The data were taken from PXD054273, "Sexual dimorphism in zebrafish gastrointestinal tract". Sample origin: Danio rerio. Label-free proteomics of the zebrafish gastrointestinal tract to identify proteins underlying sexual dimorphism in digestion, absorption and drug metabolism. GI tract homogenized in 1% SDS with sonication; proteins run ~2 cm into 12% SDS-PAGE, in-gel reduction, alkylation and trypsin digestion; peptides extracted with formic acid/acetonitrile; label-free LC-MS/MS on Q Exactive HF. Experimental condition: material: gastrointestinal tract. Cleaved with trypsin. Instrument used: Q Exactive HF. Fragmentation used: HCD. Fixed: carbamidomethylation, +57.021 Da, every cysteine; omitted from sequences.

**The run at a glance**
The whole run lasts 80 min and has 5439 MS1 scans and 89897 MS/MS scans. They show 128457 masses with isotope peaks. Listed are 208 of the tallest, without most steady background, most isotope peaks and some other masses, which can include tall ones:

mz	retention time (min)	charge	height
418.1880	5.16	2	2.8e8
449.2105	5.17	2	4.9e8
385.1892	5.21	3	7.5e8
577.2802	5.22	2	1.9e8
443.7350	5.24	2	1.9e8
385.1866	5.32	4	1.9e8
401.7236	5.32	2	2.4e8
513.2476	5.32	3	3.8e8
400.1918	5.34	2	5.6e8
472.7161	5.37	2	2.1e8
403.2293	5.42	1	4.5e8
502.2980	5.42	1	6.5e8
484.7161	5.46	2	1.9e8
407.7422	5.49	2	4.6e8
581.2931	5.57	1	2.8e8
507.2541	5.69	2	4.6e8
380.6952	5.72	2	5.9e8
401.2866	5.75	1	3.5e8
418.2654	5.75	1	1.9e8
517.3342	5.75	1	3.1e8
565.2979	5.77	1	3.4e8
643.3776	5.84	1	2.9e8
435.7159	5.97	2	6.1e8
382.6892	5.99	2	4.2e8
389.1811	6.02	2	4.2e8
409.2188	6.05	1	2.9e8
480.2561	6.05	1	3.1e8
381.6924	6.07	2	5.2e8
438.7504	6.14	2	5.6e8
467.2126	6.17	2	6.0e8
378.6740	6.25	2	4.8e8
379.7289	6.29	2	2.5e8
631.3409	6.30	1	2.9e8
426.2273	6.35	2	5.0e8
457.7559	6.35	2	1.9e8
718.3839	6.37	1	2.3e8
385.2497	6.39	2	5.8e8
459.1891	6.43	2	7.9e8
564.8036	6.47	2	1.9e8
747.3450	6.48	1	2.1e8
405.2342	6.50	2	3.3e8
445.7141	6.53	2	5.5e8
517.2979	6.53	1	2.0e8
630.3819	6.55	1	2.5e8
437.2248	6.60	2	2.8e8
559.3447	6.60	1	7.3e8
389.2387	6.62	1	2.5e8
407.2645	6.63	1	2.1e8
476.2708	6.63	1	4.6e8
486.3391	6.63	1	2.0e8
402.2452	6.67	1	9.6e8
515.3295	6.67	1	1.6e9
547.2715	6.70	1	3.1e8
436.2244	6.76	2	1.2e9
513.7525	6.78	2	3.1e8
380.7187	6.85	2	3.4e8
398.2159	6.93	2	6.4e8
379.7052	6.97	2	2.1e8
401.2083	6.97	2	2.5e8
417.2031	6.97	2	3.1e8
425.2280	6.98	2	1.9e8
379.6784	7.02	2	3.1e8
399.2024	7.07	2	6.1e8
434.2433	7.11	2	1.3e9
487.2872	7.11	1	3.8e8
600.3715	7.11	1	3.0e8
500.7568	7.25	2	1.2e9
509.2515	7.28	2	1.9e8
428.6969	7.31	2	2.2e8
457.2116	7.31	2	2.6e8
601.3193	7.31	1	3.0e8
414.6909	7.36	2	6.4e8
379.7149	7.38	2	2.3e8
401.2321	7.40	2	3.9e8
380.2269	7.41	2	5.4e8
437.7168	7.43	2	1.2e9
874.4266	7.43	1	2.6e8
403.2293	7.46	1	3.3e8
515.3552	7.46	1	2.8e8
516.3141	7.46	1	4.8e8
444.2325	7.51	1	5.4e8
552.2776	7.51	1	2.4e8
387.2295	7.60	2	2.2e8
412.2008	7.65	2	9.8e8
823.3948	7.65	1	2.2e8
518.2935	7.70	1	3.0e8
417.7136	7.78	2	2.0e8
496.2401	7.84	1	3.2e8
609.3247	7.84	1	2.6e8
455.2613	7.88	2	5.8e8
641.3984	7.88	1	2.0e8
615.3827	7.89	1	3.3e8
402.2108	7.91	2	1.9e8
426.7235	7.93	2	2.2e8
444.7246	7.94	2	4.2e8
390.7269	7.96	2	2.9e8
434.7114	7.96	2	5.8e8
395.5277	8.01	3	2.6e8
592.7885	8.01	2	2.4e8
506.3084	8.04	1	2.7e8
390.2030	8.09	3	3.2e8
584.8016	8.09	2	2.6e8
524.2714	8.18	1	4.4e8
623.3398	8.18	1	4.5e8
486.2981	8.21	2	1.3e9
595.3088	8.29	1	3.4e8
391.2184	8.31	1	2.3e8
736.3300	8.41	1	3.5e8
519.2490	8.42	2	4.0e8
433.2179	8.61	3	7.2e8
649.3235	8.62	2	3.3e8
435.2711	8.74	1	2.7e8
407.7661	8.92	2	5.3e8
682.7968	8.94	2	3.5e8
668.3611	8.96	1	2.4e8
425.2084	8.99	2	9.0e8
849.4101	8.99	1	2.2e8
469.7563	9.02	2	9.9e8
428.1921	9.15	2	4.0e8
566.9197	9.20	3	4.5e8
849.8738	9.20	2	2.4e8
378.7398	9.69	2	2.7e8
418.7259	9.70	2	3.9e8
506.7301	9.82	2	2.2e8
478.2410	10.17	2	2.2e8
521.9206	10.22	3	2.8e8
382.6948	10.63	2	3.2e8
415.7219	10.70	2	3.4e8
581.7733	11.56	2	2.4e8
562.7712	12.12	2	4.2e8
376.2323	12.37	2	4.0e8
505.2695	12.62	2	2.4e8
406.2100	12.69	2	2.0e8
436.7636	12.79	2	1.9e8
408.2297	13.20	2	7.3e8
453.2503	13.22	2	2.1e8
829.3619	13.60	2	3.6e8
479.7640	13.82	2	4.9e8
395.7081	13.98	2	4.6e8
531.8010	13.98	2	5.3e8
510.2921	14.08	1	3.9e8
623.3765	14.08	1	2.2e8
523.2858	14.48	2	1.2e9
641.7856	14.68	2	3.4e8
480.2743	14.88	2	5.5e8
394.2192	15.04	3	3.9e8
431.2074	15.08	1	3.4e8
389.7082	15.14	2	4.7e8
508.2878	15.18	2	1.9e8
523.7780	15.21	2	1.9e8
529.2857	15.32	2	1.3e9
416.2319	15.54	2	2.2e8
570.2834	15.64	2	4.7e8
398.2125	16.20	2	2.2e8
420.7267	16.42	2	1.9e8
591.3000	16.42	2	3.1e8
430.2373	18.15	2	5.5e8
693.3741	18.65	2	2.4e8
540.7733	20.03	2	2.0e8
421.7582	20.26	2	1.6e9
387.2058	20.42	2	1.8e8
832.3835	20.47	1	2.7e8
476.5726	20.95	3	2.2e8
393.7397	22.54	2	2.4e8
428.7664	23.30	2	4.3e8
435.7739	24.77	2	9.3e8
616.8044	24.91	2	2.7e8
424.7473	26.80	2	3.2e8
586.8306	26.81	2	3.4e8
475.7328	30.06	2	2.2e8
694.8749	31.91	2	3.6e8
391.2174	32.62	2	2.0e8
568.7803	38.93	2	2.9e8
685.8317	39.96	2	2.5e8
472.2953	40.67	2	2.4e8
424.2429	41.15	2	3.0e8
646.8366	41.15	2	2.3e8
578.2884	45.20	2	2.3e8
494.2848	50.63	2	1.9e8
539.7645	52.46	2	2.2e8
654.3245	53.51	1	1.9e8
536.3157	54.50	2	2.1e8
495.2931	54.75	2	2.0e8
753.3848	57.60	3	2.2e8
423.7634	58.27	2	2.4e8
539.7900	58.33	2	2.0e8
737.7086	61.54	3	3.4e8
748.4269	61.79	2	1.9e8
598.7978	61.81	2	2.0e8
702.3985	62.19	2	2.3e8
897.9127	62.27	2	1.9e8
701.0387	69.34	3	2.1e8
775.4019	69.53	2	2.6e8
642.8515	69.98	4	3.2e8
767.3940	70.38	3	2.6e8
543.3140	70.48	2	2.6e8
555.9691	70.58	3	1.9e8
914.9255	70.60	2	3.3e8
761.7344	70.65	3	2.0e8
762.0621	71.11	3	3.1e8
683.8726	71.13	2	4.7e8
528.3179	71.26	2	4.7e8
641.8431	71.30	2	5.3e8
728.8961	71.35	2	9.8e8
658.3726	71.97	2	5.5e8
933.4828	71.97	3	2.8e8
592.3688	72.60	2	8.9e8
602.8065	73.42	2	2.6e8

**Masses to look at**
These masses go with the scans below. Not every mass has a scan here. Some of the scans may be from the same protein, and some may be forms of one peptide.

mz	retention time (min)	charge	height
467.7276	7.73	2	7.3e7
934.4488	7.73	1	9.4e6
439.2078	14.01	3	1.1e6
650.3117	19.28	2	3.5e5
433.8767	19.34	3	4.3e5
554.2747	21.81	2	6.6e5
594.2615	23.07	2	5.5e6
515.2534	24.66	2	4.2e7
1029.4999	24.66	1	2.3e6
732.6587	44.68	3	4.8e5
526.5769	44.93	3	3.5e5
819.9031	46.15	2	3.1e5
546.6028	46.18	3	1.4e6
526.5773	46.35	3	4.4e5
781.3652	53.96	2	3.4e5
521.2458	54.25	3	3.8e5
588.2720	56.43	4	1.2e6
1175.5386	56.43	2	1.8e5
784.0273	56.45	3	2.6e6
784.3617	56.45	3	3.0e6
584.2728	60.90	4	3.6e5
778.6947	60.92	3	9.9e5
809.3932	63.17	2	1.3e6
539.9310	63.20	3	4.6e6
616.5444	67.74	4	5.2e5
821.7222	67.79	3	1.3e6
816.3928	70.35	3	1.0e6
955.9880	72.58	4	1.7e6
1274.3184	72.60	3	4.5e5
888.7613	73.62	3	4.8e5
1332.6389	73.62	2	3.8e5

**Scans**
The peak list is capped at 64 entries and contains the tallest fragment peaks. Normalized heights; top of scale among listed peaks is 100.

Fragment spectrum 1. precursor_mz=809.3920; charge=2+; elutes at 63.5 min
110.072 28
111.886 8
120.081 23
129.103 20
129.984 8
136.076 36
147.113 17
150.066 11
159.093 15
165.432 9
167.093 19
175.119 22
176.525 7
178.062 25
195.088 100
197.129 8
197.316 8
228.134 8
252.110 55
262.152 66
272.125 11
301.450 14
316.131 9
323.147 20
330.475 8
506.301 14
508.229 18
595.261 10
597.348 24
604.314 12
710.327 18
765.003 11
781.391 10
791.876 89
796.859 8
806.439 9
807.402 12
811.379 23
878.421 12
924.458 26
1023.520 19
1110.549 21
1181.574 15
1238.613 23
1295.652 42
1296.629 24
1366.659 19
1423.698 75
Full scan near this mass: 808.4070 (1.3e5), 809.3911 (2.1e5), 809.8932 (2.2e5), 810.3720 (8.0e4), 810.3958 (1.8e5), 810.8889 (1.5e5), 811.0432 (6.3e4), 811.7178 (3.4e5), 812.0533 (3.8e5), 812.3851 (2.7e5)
What it could be:
  GHGAGGASVLTFWDSR (prob. 0.99)
What each peak is: 195.088 b2, 1423.698 y14, 262.152 y2, 252.110 b3, 1295.652 y12, 110.072 H immonium, 924.458 y7, 120.081 F immonium, 811.379 y6, 1238.613 y11, 175.119 y1, 1110.549 y9, 323.147 b4, 1366.659 y13, 167.093 a2, 1023.520 y8, 710.327 y5, 508.229 b7, 159.093 W immonium, 807.402 b10, 595.261 b8

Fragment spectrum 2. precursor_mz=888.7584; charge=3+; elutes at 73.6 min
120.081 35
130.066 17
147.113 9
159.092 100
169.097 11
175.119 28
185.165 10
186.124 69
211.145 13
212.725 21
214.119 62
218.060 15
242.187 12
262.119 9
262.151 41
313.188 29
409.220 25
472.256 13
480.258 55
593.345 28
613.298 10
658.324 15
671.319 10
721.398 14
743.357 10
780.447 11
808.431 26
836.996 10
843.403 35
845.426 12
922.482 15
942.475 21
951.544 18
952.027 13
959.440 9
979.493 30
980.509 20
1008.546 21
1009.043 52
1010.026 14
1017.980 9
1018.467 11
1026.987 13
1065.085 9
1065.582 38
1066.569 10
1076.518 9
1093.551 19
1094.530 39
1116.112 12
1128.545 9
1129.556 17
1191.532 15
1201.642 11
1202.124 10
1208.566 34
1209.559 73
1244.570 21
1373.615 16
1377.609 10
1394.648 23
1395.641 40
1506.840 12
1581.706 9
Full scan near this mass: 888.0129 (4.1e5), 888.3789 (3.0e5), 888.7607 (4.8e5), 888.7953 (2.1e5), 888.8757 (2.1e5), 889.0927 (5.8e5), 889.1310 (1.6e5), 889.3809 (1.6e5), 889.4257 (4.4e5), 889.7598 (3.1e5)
What it could be:
  NVVNGQPLFNWWDN[Deamidated]GNSQIAFSR (prob. 0.70)
  NVVN[Deamidated]GQPLFNWWDNGNSQIAFSR (prob. 0.25)
Localization is not certain.
What each peak is for the leading candidate: 159.092 W immonium, 1209.559 y11, 186.124 a2, 214.119 b2, 480.258 y4, 262.151 y2, 1395.641 y12, 1094.530 y10, 120.081 F immonium, 979.493 y9, 313.188 b3, 593.345 y5, 175.119 y1, 808.431 y7, 409.220 y3, 1191.532 y11-H2O, 922.482 y8, 721.398 y6, 472.256 int PLFN, 1026.987 y17 2+, 211.145 int PL, 1018.467 y17-NH3 2+, 1377.609 y12-H2O, 262.119 int FN, 1581.706 y13, 1076.518 y10-H2O, 1017.980 y17-H2O 2+

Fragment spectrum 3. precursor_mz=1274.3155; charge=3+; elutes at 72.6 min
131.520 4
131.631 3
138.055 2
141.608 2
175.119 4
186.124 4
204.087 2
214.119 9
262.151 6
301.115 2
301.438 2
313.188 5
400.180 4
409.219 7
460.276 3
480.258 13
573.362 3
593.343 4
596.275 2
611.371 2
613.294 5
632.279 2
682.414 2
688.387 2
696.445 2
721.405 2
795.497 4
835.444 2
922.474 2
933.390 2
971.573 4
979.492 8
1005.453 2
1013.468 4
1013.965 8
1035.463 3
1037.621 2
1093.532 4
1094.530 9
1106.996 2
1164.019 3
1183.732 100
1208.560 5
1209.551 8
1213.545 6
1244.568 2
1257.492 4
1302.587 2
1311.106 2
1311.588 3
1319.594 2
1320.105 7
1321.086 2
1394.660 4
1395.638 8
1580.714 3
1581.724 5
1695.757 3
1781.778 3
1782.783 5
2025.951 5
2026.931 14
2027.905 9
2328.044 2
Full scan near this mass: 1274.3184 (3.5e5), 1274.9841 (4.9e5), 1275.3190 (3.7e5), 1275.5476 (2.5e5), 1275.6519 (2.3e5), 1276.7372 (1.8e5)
What it could be:
  QIRNMVIFRNVVNGQPLFNWWDNGNSQIAFSR (prob. 0.90)
What each peak is: 480.258 y4, 979.492 y9, 409.219 y3, 262.151 y2, 1581.724 y13 iso1, 1208.560 y11, 1093.532 y10, 175.119 y1, 1394.660 y12, 593.343 y5, 1580.714 y13, 596.275 y11-NH3 2+, 922.474 y8, 721.405 y6

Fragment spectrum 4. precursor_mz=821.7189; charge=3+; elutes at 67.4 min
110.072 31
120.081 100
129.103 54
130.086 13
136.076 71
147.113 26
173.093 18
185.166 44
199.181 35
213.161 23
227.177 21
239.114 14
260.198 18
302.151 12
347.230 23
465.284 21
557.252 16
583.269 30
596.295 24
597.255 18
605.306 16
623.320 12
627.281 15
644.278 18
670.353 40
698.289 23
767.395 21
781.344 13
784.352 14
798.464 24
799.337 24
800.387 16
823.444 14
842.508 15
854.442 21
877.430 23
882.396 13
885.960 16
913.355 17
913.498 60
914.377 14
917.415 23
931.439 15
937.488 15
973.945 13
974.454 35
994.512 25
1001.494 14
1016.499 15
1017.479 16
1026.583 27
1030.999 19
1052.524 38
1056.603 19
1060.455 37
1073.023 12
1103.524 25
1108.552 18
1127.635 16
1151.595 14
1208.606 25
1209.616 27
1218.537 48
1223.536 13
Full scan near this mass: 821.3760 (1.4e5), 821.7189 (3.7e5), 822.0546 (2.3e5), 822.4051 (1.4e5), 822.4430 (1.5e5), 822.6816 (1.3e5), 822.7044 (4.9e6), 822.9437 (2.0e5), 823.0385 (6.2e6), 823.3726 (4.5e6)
What it could be:
  ATFSISHTEEDPFM[Oxidation]AIHADSKL (prob. 0.90)
What each peak is: 120.081 F immonium, 1218.537 b11, 670.353 y6, 974.454 b9, 110.072 H immonium, 347.230 y3, 173.093 b2, 260.198 y2, 800.387 precursor-CH4SO 3+, 623.320 y11 2+, 302.151 b3-H2O

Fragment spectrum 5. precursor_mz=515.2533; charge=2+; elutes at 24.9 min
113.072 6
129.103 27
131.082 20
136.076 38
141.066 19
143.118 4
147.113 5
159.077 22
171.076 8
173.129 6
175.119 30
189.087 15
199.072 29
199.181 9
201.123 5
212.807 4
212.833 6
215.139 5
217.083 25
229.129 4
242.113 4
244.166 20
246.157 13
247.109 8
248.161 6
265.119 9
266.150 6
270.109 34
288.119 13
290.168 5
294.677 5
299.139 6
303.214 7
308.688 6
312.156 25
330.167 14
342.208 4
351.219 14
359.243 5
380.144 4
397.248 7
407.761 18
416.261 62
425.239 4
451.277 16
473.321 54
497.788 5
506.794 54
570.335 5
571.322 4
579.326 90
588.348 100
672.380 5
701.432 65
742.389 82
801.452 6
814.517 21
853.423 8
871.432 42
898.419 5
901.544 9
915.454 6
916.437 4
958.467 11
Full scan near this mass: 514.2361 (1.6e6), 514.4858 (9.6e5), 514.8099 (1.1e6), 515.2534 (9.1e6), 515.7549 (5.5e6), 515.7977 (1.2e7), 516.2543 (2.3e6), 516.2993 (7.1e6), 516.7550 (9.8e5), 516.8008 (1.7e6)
What it could be:
  ASEYYGLAR (prob. 0.99)
What each peak is: 579.326 y5, 742.389 y6, 416.261 y4, 871.432 y7, 136.076 Y immonium, 270.109 b3-H2O, 175.119 y1, 199.072 int SE-H2O, 217.083 int SE, 159.077 b2, 131.082 a2, 141.066 b2-H2O, 189.087 int SE-CO, 246.157 y2, 288.119 b3, 958.467 y8, 853.423 y7-H2O, 290.168 y5 2+, 359.243 y3, 229.129 y2-NH3, 380.144 int SEY

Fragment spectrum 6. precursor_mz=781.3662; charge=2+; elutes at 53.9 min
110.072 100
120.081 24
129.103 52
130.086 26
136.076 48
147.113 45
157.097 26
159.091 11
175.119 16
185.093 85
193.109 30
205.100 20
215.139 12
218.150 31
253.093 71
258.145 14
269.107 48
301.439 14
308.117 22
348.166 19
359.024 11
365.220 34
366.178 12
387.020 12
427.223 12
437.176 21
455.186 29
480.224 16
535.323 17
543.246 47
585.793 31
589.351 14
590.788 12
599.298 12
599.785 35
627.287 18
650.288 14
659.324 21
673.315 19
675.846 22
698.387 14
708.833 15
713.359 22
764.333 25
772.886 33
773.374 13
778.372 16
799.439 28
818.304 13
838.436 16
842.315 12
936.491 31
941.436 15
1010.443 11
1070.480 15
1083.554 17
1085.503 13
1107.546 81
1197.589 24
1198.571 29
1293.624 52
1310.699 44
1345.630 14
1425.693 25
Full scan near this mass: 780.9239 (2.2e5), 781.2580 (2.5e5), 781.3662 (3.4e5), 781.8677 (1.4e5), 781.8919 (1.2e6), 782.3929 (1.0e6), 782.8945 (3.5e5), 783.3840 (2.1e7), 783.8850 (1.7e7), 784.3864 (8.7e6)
What it could be:
  HMWPGDLSNVYSR (prob. 0.90)
What each peak is: 110.072 H immonium, 1107.546 y10, 1293.624 y11, 136.076 Y immonium, 269.107 b2, 455.186 b3, 437.176 b3-H2O, 838.436 y7, 175.119 y1, 159.091 W immonium
Looks chimeric with: HDLNFHTYGLFAK/2 at m/z 781.89, with 147.113 y1, 218.150 y2, 253.093 b2, 365.220 y3, 366.178 b3, 480.224 b4, 535.323 y5, 627.287 b5, 698.387 y6, 799.439 y7, 936.491 y8, 1198.571 b10, 1310.699 y11, 1345.630 b11

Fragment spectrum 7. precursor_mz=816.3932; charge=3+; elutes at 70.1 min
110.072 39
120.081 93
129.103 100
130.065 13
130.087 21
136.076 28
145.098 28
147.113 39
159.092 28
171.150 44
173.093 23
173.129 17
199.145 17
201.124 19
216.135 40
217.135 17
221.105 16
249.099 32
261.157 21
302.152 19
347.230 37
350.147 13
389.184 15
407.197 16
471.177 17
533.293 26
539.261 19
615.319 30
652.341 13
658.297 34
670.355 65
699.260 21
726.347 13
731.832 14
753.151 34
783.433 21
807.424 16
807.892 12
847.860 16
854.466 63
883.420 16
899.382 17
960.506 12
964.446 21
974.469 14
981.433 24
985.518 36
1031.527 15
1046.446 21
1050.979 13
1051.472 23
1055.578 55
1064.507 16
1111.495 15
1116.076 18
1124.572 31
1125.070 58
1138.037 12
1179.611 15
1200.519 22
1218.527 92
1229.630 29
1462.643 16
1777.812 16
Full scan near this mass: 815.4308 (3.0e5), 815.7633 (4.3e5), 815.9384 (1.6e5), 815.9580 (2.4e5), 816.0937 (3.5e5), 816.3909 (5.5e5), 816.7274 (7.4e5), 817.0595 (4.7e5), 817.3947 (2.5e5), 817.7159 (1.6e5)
Against scan 4, this peptide measures about 15.98 Da lighter. Recurring here: scan 4's b2, b9, b11, y3 and y6. Moved by the same mass, divided by the ion's charge: scan 4's y11 2+ to 615.319.
What it could be:
  ATFSISHTEEDPFMAIHADSKL (prob. 0.99)
What each peak is: 120.081 F immonium, 1218.527 b11, 670.355 y6, 854.466 y8, 216.135 int SK, 110.072 H immonium, 347.230 y3, 985.518 y9, 658.297 b12 2+, 615.319 y11 2+, 1229.630 y11, 145.098 a2, 533.293 y5, 173.093 b2, 1051.472 b19 2+ iso1, 1200.519 b11-H2O, 964.446 y17 2+, 783.433 y7, 201.124 int SI, 302.152 b3-H2O, 173.129 int SI-CO, 1462.643 b13, 407.197 b4, 1777.812 b16, 1064.507 y19 2+, 389.184 b4-H2O, 731.832 b13 2+, 974.469 b9, 652.341 y6-H2O, 726.347 b7-H2O, 1050.979 b19 2+, 1138.037 y20 2+

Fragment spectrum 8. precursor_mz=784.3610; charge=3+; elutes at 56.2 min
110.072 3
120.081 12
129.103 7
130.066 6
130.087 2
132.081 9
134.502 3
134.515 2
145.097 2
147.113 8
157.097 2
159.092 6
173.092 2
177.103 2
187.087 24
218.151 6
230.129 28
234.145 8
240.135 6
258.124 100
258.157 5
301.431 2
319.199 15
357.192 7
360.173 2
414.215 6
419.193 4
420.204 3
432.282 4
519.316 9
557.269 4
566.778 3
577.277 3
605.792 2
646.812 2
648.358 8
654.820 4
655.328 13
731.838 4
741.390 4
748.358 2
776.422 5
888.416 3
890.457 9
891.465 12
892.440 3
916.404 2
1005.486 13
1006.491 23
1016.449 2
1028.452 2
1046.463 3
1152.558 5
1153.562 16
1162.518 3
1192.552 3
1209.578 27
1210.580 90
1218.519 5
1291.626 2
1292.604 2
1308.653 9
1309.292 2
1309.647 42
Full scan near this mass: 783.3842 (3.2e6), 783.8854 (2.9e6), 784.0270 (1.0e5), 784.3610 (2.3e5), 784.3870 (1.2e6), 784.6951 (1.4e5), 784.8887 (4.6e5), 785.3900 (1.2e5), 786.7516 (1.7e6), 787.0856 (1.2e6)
What it could be:
  ATFSISHTEEDPFM[Oxidation]AIHADSK via the M+1 peak (prob. 0.90)
What each peak is: 120.081 F immonium, 234.145 y2, 147.113 y1, 129.103 y1-H2O, 1218.519 b11, 557.269 y5, 741.390 y7, 566.778 y10 2+, 110.072 H immonium, 173.092 b2, 145.097 a2, 130.087 y1-NH3

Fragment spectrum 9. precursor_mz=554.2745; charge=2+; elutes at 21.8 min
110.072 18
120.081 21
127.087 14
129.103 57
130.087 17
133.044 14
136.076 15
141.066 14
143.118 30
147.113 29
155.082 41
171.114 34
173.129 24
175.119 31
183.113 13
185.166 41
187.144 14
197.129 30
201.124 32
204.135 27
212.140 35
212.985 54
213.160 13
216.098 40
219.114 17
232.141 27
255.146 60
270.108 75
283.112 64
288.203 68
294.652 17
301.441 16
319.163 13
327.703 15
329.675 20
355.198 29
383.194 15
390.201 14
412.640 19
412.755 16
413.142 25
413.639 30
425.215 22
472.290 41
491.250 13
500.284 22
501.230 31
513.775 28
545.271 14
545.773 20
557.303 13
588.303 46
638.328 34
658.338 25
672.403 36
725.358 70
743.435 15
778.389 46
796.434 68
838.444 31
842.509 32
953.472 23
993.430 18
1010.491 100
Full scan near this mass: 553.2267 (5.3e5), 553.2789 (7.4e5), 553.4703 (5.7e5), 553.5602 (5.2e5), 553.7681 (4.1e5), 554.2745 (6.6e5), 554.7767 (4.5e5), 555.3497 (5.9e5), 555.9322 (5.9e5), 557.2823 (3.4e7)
What it could be:
  PGDLSNVYSR (prob. 0.99)
What each peak is: 1010.491 y9, 270.108 b3, 725.358 y6, 155.082 b2, 638.328 y5, 175.119 y1, 838.444 y7, 355.198 a4, 953.472 y8, 425.215 y3, 383.194 b4, 136.076 Y immonium, 545.271 precursor-H2O 2+, 127.087 a2

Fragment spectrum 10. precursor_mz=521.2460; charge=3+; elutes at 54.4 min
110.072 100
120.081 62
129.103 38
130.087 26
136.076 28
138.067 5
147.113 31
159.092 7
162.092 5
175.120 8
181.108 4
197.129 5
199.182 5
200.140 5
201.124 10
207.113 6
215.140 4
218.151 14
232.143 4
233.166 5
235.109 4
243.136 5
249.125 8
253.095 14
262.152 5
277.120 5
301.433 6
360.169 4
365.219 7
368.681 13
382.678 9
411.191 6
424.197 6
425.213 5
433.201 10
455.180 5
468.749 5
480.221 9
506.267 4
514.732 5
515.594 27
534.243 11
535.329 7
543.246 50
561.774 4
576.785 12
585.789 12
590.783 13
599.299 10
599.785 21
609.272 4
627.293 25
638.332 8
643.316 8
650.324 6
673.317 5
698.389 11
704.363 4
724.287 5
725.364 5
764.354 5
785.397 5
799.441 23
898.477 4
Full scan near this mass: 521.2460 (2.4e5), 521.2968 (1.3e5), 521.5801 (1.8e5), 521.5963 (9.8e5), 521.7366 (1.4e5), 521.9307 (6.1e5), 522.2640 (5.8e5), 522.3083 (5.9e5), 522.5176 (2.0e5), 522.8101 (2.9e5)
Relative to scan 9, this peptide measures about 454.18 Da heavier. Recurring here: scan 9's y1, y3, y5 and y6. Shifted by that mass: scan 9's b3 to 724.287 (b6 here).
What it could be:
  HMWPGDLSNVYSR (prob. 0.98)
What each peak is: 110.072 H immonium, 136.076 Y immonium, 175.120 y1, 638.332 y5, 159.092 W immonium, 725.364 y6, 724.287 b6, 425.213 y3, 262.152 y2, 455.180 b3, 506.267 y4-H2O
Looks chimeric with: HDLNFHTYGLFAK/3 at m/z 521.60, with 147.113 y1, 218.151 y2, 253.095 b2, 365.219 y3, 480.221 b4, 535.329 y5, 627.293 b5, 698.389 y6, 764.354 b6, 799.441 y7

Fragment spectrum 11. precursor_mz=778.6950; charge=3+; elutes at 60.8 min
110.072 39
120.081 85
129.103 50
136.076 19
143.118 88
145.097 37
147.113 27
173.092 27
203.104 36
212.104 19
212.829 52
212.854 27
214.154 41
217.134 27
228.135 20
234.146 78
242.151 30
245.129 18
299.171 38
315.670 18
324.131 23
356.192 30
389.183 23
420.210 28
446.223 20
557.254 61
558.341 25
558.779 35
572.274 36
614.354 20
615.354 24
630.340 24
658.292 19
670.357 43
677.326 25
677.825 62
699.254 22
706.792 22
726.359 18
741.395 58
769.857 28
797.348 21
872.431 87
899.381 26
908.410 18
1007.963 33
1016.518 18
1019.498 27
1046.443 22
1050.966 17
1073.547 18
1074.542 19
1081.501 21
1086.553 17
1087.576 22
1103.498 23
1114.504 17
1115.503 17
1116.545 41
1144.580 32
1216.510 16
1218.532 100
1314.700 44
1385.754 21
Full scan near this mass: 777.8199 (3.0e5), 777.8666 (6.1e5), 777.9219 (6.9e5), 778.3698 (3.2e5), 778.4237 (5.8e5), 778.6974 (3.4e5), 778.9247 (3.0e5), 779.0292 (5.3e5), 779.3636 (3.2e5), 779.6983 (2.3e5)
Against scan 7, the neutral mass is about 113.09 Da lighter. Shared peaks include that scan's b2, b11, b12 2+ and b19 2+. Moved by the same mass, divided by the ion's charge: scan 7's y5 to 420.210 (y4 here), y9 to 872.431 (y8 here), y11 to 1116.545 (y10 here), y11 2+ to 558.779 (y10 2+ here), y19 2+ to 1007.963 (y18 2+ here).
What it could be:
  ATFSISHTEEDPFMAIHADSK (prob. 0.99)
What each peak is: 1218.532 b11, 872.431 y8, 120.081 F immonium, 234.146 y2, 741.395 y7, 129.103 y1-H2O, 670.357 y6, 1116.545 y10, 110.072 H immonium, 145.097 a2, 558.779 y10 2+, 1007.963 y18 2+, 420.210 y4, 173.092 b2, 217.134 int PF-CO, 1019.498 y9, 147.113 y1, 899.381 y16-NH3 2+, 389.183 b4-H2O, 1103.498 b10, 324.131 int HAD, 1081.501 y19 2+, 797.348 b14 2+, 658.292 b12 2+, 245.129 int PF, 726.359 b7-H2O, 1050.966 b19 2+

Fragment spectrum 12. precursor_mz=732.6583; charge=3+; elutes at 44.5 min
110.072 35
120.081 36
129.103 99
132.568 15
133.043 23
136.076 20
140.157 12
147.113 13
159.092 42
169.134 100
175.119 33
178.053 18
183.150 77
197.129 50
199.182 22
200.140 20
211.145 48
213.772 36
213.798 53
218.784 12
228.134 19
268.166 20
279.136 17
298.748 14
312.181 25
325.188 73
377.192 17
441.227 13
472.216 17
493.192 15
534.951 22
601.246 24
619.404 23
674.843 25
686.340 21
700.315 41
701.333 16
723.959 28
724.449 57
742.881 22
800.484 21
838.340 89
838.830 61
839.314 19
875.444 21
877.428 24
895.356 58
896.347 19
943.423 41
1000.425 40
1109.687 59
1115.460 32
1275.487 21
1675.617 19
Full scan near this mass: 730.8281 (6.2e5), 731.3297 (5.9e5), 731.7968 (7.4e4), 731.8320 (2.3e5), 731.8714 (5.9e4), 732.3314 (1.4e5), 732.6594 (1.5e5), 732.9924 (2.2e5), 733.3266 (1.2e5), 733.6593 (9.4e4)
What it could be:
  PVPINPDSTCGDGWVCEHR (prob. 0.99)
What each peak is: 169.134 a2, 838.340 y14 2+, 325.188 int PIN, 895.356 y15 2+, 197.129 b2, 159.092 W immonium, 943.423 y7, 700.315 y5, 1000.425 y17 2+, 110.072 H immonium, 175.119 y1, 1115.460 y9, 312.181 y2, 601.246 y4, 133.043 C(cam) immonium, 1275.487 y10, 472.216 y7 2+, 441.227 y3

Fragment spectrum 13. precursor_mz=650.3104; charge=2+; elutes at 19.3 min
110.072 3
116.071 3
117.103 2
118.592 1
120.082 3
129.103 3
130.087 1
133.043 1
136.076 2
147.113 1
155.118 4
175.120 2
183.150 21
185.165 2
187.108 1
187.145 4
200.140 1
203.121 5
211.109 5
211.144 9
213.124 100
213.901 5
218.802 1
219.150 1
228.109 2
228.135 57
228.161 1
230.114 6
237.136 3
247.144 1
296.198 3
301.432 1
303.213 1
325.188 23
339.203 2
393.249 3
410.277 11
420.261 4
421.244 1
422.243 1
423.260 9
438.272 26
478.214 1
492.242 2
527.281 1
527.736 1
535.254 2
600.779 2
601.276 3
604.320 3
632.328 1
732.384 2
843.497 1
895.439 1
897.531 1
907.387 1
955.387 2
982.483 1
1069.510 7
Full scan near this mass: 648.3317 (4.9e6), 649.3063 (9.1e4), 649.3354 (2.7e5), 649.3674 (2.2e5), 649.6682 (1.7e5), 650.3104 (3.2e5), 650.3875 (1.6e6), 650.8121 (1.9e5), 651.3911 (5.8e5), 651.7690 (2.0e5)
What it could be:
  VMSSYQWDRK (prob. 0.90)
What each peak is: 1069.510 y8, 203.121 a2, 601.276 y9 2+ iso1, 129.103 y1-H2O, 604.320 y4, 600.779 y9 2+, 535.254 y8 2+, 136.076 Y immonium, 732.384 y5, 895.439 y6, 147.113 y1, 303.213 y2, 982.483 y7, 130.087 y1-NH3

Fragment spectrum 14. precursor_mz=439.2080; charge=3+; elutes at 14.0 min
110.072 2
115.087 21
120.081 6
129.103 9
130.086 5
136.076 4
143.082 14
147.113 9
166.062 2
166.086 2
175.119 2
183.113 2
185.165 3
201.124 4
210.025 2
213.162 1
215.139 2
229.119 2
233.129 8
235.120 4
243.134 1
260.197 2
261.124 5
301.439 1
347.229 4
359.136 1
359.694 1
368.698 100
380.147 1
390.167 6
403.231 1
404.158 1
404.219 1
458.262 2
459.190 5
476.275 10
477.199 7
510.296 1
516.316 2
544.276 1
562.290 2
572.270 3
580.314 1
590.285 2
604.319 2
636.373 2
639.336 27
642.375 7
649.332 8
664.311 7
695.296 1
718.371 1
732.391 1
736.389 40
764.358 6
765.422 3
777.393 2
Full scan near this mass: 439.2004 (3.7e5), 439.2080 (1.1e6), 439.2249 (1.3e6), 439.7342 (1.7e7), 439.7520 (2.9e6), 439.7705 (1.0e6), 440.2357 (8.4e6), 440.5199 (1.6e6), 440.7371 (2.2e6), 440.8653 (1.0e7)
Relative to scan 13, the neutral mass is about 16.00 Da heavier. The peaks in common include scan 13's y1, y4 and y5.
What it could be:
  VM[Oxidation]SSYQWDRK (prob. 0.90)
What each peak is: 147.113 y1, 129.103 y1-H2O, 130.086 y1-NH3, 136.076 Y immonium, 183.113 b2-CH4SO, 604.319 y4, 732.391 y5

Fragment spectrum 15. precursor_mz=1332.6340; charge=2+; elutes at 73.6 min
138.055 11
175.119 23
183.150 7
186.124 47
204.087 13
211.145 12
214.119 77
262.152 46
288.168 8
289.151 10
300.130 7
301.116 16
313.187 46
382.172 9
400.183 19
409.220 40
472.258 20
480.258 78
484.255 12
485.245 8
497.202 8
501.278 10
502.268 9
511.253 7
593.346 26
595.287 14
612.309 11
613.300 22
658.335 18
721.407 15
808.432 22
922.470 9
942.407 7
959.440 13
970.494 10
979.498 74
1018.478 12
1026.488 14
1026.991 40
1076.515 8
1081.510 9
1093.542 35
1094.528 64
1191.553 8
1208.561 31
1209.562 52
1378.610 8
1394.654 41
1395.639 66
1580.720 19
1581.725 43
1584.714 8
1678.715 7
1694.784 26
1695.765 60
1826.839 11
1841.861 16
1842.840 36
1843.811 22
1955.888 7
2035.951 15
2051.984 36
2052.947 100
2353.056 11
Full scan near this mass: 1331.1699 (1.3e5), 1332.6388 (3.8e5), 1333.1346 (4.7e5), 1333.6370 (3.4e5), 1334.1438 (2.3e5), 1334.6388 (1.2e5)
Relative to scan 3, this peptide measures about 1156.67 Da lighter. Recurring here: scan 3's y1, y2, y3, y4, y5, y6, y8 and y9.
What it could be:
  NVVNGQPLFNWWDN[Deamidated]GNSQIAFSR (prob. 0.80)
  NVVNGQPLFN[Deamidated]WWDNGNSQIAFSR (prob. 0.10)
Localization is not certain.
What each peak is for the leading candidate: 2052.947 y17, 480.258 y4, 214.119 b2, 979.498 y9, 1395.639 y12, 1094.528 y10, 1695.765 y14, 1209.562 y11, 186.124 a2, 313.187 b3, 262.152 y2, 1581.725 y13, 1026.991 y17 2+, 409.220 y3, 1842.840 y15, 593.346 y5, 175.119 y1, 808.432 y7, 472.258 int PLFN, 658.335 int PLFNW, 721.407 y6, 2035.951 y17-NH3, 595.287 b6-NH3, 1018.478 y17-NH3 2+, 484.255 b5, 211.145 int PL, 612.309 b6, 922.470 y8, 1378.610 y12-NH3, 1191.553 y11-H2O, 1076.515 y10-H2O, 300.130 int NGQ, 1955.888 y16, 183.150 int PL-CO, 1678.715 y14-NH3

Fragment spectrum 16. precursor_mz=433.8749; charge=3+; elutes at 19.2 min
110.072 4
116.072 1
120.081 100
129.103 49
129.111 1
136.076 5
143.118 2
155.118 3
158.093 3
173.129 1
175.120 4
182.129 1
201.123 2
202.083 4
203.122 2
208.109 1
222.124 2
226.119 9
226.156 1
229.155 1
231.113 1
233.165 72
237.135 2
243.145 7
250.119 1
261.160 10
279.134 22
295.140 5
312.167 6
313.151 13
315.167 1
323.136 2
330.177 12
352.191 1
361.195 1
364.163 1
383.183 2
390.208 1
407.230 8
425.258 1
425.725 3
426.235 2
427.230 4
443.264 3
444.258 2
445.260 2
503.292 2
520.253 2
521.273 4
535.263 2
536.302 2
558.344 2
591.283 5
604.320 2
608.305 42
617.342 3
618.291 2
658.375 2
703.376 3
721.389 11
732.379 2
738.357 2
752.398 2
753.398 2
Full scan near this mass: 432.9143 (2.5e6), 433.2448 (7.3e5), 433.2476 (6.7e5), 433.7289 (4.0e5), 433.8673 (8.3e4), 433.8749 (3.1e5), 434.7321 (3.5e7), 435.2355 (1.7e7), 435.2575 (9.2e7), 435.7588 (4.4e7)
Same neutral mass as scan 13, at another charge and at about the same time. Recurring here: that scan's y4, y5 and y8 2+.
What it could be:
  VMSSYQWDRK (prob. 0.70)
What each peak is: 129.103 y1-H2O, 136.076 Y immonium, 203.122 a2, 604.320 y4, 732.379 y5, 535.263 y8 2+, 231.113 b2

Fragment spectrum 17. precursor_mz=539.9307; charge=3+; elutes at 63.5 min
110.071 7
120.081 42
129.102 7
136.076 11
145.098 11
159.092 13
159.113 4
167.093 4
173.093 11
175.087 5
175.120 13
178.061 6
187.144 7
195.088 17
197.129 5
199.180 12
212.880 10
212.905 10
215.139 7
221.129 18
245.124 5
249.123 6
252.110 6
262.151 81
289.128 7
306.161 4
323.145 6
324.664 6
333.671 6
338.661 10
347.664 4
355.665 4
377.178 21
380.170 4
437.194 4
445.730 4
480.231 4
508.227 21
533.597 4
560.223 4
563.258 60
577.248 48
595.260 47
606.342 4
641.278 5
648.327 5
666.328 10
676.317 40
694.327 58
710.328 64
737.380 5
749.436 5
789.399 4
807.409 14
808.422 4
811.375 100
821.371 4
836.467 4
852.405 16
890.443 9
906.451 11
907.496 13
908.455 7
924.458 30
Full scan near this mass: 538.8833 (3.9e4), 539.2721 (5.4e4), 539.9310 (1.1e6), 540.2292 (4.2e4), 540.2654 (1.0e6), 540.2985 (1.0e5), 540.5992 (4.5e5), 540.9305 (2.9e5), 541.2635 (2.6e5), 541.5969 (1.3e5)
The same neutral mass as scan 1, in a different charge state and at about the same time. The peaks in common include that scan's b7, b8, b10, y1, y2, y5, y6 and y7.
What it could be:
  GHGAGGASVLTFWDSR (prob. 0.99)
What each peak is: 811.375 y6, 262.151 y2, 710.328 y5, 563.258 y4, 694.327 b9, 577.248 b8-H2O, 595.260 b8, 120.081 F immonium, 676.317 b9-H2O, 924.458 y7, 377.178 y3, 508.227 b7, 221.129 int TF-CO, 195.088 b2, 807.409 b10, 159.092 W immonium, 175.120 y1, 906.451 y7-H2O, 666.328 a9, 338.661 b9-H2O 2+, 890.443 b11-H2O, 187.144 int LT-CO, 215.139 int LT, 289.128 b8-H2O 2+, 110.071 H immonium, 908.455 b11, 252.110 b3, 323.145 b4, 249.123 int TF, 648.327 y12 2+, 197.129 int LT-H2O, 245.124 y2-NH3, 355.665 y5 2+, 167.093 a2, 347.664 b9 2+, 380.170 b5, 437.194 b6, 445.730 b11-H2O 2+, 480.231 a7, 789.399 b10-H2O

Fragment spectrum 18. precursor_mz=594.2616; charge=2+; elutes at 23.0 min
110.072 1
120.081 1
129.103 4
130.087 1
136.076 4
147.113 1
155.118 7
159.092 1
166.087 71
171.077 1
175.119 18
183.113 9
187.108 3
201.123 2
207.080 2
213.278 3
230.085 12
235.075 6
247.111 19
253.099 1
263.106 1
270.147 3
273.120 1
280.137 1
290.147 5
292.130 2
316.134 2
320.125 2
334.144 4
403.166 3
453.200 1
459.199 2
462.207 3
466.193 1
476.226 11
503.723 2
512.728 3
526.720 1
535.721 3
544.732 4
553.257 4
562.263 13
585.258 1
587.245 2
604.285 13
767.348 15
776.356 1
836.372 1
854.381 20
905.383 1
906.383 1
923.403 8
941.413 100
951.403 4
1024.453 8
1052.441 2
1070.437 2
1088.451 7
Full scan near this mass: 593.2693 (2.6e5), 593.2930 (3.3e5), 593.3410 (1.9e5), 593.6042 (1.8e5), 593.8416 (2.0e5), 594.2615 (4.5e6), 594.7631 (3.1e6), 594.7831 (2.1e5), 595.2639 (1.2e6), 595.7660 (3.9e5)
What it could be:
  VM[Oxidation]SSYQWDR (prob. 0.99)
What each peak is: 941.413 y7, 854.381 y6, 247.111 b2, 175.119 y1, 767.348 y5, 562.263 precursor-CH4SO 2+, 604.285 y4, 476.226 y3, 183.113 b2-CH4SO, 923.403 y7-H2O, 1024.453 y8-CH4SO, 1088.451 y8, 235.075 int M[Oxidation]S, 290.147 y2, 544.732 y8 2+, 334.144 b3, 136.076 Y immonium, 535.721 y8-H2O 2+, 462.207 y7-H2O 2+, 512.728 y8-CH4SO 2+, 403.166 b4-H2O, 270.147 b3-CH4SO, 207.080 int M[Oxidation]S-CO, 459.199 y3-NH3, 292.130 int YQ, 316.134 b3-H2O, 1070.437 y8-H2O, 585.258 precursor-H2O 2+, 836.372 y6-H2O, 159.092 W immonium, 466.193 int SSYQ, 273.120 y2-NH3

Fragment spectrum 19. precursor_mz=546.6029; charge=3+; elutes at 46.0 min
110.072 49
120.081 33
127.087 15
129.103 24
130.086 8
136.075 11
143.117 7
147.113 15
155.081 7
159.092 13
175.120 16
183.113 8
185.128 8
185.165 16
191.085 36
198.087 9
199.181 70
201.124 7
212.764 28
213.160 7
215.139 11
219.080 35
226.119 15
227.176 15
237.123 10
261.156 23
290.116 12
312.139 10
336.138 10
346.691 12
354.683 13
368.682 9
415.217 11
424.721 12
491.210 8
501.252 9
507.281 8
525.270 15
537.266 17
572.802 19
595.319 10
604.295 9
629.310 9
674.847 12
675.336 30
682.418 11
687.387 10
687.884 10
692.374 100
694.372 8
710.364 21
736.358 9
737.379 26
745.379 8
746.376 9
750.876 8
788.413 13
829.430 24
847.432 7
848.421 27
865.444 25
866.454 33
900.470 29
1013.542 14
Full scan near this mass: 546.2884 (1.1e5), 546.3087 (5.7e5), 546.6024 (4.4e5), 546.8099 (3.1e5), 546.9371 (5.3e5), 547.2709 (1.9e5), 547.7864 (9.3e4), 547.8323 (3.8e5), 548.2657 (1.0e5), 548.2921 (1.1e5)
What it could be:
  M[Oxidation]AAGFMLAHPYGVTR (prob. 0.99)
What each peak is: 692.374 y6, 110.072 H immonium, 191.085 a2, 219.080 b2, 120.081 F immonium, 900.470 y8, 829.430 y7, 710.364 y13 2+, 572.802 y10 2+, 175.120 y1, 525.270 precursor-CH4SO 3+, 226.119 b3-CH4SO, 290.116 b3, 346.691 y6 2+, 674.847 y12 2+, 415.217 y7 2+, 136.075 Y immonium, 595.319 y5, 336.138 int GFM, 507.281 y9 2+, 185.128 int LA, 183.113 int VT-H2O, 155.081 b2-CH4SO, 201.124 int VT

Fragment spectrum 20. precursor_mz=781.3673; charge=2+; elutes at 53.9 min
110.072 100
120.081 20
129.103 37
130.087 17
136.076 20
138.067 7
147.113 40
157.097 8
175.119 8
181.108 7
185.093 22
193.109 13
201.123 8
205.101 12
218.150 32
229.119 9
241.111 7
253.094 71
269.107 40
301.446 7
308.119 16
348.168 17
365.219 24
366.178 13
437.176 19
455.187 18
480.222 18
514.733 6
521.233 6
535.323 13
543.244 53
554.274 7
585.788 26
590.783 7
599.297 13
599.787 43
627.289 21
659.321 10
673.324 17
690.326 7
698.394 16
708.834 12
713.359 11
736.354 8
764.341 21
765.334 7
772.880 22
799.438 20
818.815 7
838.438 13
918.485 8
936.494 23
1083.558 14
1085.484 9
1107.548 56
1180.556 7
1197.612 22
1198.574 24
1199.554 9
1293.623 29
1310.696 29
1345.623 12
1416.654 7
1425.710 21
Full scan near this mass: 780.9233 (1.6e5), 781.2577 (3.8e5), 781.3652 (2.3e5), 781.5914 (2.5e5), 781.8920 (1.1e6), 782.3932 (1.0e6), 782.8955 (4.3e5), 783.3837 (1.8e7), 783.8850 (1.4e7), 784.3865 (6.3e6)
The same precursor as scan 6 and at about the same time. The peaks in common include that scan's b2, b3, y1, y7, y10 and y11.
What it could be:
  HMWPGDLSNVYSR (prob. 0.90)
What each peak is: 110.072 H immonium, 1107.548 y10, 269.107 b2, 1293.623 y11, 136.076 Y immonium, 437.176 b3-H2O, 455.187 b3, 838.438 y7, 175.119 y1, 241.111 a2, 554.274 y10 2+
Looks chimeric with: HDLNFHTYGLFAK/2 at m/z 781.89, with 147.113 y1, 218.150 y2, 253.094 b2, 365.219 y3, 366.178 b3, 480.222 b4, 535.323 y5, 627.289 b5, 799.438 y7, 936.494 y8, 1083.558 y9, 1085.484 b9, 1197.612 y10, 1310.696 y11, 1425.710 y12

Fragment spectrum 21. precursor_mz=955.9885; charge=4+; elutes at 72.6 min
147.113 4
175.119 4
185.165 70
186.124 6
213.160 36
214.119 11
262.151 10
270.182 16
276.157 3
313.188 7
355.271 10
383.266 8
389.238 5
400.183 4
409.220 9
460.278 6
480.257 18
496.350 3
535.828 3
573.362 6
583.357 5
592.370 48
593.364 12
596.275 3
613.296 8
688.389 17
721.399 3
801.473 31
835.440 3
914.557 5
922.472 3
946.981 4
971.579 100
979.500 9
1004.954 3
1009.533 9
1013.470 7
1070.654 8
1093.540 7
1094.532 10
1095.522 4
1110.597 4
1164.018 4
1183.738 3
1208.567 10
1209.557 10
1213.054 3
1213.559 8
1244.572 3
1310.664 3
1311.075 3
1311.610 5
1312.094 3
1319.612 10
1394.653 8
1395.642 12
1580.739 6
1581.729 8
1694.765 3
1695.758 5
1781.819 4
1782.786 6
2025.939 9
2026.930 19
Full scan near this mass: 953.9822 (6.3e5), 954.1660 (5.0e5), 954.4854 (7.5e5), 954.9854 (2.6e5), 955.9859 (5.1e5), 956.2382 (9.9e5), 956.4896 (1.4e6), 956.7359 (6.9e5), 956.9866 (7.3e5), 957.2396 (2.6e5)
Same neutral mass as scan 3, at another charge and at about the same time. Shared peaks include scan 3's y4, y6, y8, y9, y10, y11, y12 and y13.
What it could be:
  QIRNMVIFRNVVNGQPLFNWWDNGNSQIAFSR (prob. 0.90)
What each peak is: 480.257 y4, 262.151 y2, 1208.567 y11, 979.500 y9, 409.220 y3, 1394.653 y12, 1581.729 y13 iso1, 1093.540 y10, 1580.739 y13, 1695.758 y14 iso1, 175.119 y1, 922.472 y8, 596.275 y11-NH3 2+, 721.399 y6, 1694.765 y14

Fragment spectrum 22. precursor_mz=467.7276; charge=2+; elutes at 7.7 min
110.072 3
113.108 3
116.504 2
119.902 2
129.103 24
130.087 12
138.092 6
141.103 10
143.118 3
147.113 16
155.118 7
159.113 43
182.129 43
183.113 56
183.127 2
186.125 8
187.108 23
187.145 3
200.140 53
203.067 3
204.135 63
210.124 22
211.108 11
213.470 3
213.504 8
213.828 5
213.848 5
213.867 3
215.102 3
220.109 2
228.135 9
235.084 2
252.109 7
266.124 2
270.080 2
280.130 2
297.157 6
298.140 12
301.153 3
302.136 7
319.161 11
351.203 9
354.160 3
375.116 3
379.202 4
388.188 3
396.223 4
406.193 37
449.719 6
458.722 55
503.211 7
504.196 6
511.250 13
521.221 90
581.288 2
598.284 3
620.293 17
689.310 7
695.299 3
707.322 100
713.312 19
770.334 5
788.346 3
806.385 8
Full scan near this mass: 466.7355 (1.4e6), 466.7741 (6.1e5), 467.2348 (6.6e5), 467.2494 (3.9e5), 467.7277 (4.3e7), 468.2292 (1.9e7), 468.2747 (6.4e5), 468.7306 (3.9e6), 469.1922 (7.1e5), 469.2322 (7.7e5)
What it could be:
  QVSVDSDGK (prob. 0.99)
What each peak is: 707.322 y7, 521.221 y5, 204.135 y2, 458.722 precursor-H2O 2+, 200.140 a2, 406.193 y4, 129.103 y1-H2O, 187.108 y2-NH3, 210.124 b2-H2O, 713.312 b7-H2O, 620.293 y6, 147.113 y1, 511.250 b5-H2O, 130.087 y1-NH3, 298.140 b3-NH3, 211.108 b2-NH3, 319.161 y3, 228.135 b2, 186.125 y2-H2O, 806.385 y8, 252.109 y5-H2O 2+, 302.136 y3-NH3, 689.310 y7-H2O, 503.211 y5-H2O, 297.157 b3-H2O, 504.196 y5-NH3, 770.334 b8-H2O, 396.223 b4-H2O, 215.102 int VD, 788.346 b8, 388.188 y4-H2O, 354.160 y7 2+, 203.067 int DS, 598.284 b6-H2O, 301.153 y3-H2O, 375.116 int DSDG

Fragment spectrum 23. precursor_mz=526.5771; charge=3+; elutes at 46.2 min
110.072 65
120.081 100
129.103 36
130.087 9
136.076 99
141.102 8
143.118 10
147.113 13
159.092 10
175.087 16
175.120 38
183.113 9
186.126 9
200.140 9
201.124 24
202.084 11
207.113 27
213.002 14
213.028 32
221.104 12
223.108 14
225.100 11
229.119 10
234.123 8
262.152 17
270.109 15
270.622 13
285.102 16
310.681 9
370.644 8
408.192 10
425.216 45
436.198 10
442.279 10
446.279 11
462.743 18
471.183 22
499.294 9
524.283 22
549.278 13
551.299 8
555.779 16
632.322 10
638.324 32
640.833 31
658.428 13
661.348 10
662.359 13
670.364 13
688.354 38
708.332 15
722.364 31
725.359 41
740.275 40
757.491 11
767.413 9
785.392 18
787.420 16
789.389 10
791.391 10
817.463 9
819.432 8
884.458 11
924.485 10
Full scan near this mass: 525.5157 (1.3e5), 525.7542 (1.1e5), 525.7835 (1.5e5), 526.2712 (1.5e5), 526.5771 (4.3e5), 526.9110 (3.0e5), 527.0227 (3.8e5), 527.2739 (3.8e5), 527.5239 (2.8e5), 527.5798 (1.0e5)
Relative to scan 20, the neutral mass is about 15.99 Da heavier. Recurring here: scan 20's y1. Moved by the same mass: scan 20's b2 to 285.102, b3 to 471.183.
What it could be:
  HM[Oxidation]WPGDLSNVYSR (prob. 0.99)
What each peak is: 136.076 Y immonium, 110.072 H immonium, 425.216 y3, 725.359 y6, 740.275 b6, 175.120 y1, 638.324 y5, 471.183 b3, 524.283 y4, 262.152 y2, 285.102 b2, 708.332 y6-NH3, 270.109 int PGD, 221.104 b2-CH4SO, 408.192 y3-NH3, 159.092 W immonium, 370.644 b6 2+
Looks chimeric with: LPSHNIYGLGEHVHQTFR/4 at m/z 527.02, with 549.278 b5, 662.359 b6, 688.354 y5, 787.420 y6, 924.485 y7

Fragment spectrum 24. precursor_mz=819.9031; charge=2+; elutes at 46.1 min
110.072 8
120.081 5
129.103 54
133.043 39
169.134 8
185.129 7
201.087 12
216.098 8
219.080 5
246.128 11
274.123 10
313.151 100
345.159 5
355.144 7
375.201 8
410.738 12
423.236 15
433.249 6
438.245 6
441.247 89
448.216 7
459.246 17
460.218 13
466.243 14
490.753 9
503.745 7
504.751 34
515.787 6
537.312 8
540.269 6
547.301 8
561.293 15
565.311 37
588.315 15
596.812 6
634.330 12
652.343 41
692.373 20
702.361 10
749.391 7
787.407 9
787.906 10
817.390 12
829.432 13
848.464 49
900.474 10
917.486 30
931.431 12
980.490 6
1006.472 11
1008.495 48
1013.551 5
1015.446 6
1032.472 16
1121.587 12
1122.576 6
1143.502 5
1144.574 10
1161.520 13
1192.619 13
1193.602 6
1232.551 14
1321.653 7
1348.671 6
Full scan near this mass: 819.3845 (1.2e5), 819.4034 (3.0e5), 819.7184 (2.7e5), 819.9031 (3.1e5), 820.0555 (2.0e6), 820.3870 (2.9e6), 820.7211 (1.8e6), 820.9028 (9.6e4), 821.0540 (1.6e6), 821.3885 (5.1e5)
What it could be:
  M[Oxidation]AAGFMLAHPYGVTR via the M+1 peak (prob. 0.65)
  MAAGFM[Oxidation]LAHPYGVTR via the M+1 peak (prob. 0.15)
Localization is not certain.
What each peak is for the leading candidate: 692.373 y6, 829.432 y7, 787.906 precursor-CH4SO 2+ iso1, 900.474 y8, 787.407 precursor-CH4SO 2+, 110.072 H immonium, 1348.671 y12, 219.080 b2, 1013.551 y9, 120.081 F immonium

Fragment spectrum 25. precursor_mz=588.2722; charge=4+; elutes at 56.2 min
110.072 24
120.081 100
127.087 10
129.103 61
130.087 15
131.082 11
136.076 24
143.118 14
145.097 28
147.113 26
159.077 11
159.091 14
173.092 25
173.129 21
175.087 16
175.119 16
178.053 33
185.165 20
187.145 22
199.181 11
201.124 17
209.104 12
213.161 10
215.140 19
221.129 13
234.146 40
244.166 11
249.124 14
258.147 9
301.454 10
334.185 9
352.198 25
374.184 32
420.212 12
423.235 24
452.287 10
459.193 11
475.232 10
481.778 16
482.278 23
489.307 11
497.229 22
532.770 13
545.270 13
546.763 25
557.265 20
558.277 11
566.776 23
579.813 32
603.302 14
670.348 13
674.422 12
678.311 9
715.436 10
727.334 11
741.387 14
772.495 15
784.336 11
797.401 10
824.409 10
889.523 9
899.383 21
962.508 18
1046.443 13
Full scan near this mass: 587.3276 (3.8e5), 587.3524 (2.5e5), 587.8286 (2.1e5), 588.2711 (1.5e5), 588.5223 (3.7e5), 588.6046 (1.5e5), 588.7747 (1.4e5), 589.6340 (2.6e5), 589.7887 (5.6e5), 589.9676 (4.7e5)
Against scan 11, this peptide measures about 16.00 Da heavier. Shared peaks include that scan's b2, y1, y2, y4, y6 and y7. Moved by the same mass, divided by the ion's charge: that scan's y10 2+ to 566.776.
What it could be:
  ATFSISHTEEDPFM[Oxidation]AIHADSK (prob. 0.90)
What each peak is: 120.081 F immonium, 129.103 y1-H2O, 234.146 y2, 145.097 a2, 147.113 y1, 173.092 b2, 110.072 H immonium, 566.776 y10 2+, 557.265 y5, 175.087 y3 2+, 130.087 y1-NH3, 741.387 y7, 670.348 y6, 420.212 y4

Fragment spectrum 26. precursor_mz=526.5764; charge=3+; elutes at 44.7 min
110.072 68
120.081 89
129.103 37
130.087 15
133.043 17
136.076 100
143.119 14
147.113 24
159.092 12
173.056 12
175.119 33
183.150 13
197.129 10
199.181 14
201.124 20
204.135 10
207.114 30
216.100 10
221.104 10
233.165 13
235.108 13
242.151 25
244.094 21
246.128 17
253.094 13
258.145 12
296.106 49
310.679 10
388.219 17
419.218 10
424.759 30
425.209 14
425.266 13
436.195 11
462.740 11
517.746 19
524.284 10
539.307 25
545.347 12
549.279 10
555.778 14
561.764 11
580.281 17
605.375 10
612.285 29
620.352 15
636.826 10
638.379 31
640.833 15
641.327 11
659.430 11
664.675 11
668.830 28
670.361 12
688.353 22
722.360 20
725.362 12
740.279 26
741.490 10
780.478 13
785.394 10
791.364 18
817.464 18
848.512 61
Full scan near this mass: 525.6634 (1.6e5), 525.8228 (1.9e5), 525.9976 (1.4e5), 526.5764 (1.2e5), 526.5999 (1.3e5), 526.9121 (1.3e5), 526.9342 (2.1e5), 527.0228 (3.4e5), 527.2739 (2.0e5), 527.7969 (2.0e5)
The same precursor as scan 23. Recurring here: that scan's b6, y1, y3, y4 and y6.
What it could be:
  HM[Oxidation]WPGDLSNVYSR (prob. 0.90)
What each peak is: 136.076 Y immonium, 110.072 H immonium, 175.119 y1, 740.279 b6, 425.209 y3, 725.362 y6, 159.092 W immonium, 524.284 y4, 221.104 b2-CH4SO

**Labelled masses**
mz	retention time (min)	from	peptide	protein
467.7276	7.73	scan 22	QVSVDSDGK	amy2al2
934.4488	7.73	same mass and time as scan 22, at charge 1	QVSVDSDGK	amy2al2
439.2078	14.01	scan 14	VM[Oxidation]SSYQWDRK	amy2al2
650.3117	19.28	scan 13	VMSSYQWDRK	amy2al2
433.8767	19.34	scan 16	VMSSYQWDRK (uncertain)	amy2al2, if the peptide is right
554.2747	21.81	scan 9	PGDLSNVYSR	amy2al2
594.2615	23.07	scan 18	VM[Oxidation]SSYQWDR	amy2al2
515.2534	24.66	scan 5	ASEYYGLAR	amy2al2
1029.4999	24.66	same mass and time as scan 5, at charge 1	ASEYYGLAR	amy2al2
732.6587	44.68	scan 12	PVPINPDSTCGDGWVCEHR	amy2al2
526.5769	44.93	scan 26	HM[Oxidation]WPGDLSNVYSR	amy2al2
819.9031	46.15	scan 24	M[Oxidation]AAGFMLAHPYGVTR via the M+1 peak (uncertain)	amy2al2, if the peptide is right
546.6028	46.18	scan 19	M[Oxidation]AAGFMLAHPYGVTR	amy2al2
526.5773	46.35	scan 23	HM[Oxidation]WPGDLSNVYSR	amy2al2
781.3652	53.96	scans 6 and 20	HMWPGDLSNVYSR	amy2al2
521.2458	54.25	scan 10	HMWPGDLSNVYSR	amy2al2
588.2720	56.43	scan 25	ATFSISHTEEDPFM[Oxidation]AIHADSK	amy2al2
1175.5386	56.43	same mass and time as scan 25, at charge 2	ATFSISHTEEDPFM[Oxidation]AIHADSK	amy2al2
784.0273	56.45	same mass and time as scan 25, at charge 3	ATFSISHTEEDPFM[Oxidation]AIHADSK	amy2al2
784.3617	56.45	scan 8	ATFSISHTEEDPFM[Oxidation]AIHADSK via the M+1 peak	amy2al2
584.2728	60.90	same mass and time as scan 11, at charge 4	ATFSISHTEEDPFMAIHADSK	amy2al2
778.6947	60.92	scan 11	ATFSISHTEEDPFMAIHADSK	amy2al2
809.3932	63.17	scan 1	GHGAGGASVLTFWDSR	amy2al2
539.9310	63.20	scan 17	GHGAGGASVLTFWDSR	amy2al2
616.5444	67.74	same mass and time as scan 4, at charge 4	ATFSISHTEEDPFM[Oxidation]AIHADSKL	amy2al2
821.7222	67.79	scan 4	ATFSISHTEEDPFM[Oxidation]AIHADSKL	amy2al2
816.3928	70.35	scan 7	ATFSISHTEEDPFMAIHADSKL	amy2al2
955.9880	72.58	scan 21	QIRNMVIFRNVVNGQPLFNWWDNGNSQIAFSR	amy2al2
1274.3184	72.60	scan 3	QIRNMVIFRNVVNGQPLFNWWDNGNSQIAFSR	amy2al2
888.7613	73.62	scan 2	NVVNGQPLFNWWDN[Deamidated]GNSQIAFSR (site uncertain)	amy2al2
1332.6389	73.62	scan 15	NVVNGQPLFNWWDN[Deamidated]GNSQIAFSR (site uncertain)	amy2al2

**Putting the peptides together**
- Scans 1, 2, 3, 4, 5, 6, 7, 8, 9, 10, 11, 12, 13, 14, 15, 17, 18, 19, 20, 21, 22, 23, 25 and 26: 13 peptides of Alpha-amylase (amy2al2, Q6DHR7). These scans cover residues 216-228, 259-267, 319-334, 338-362, 385-403, 406-437 and 482-512 of its 512 residues. Scans 16 and 24 may belong here too.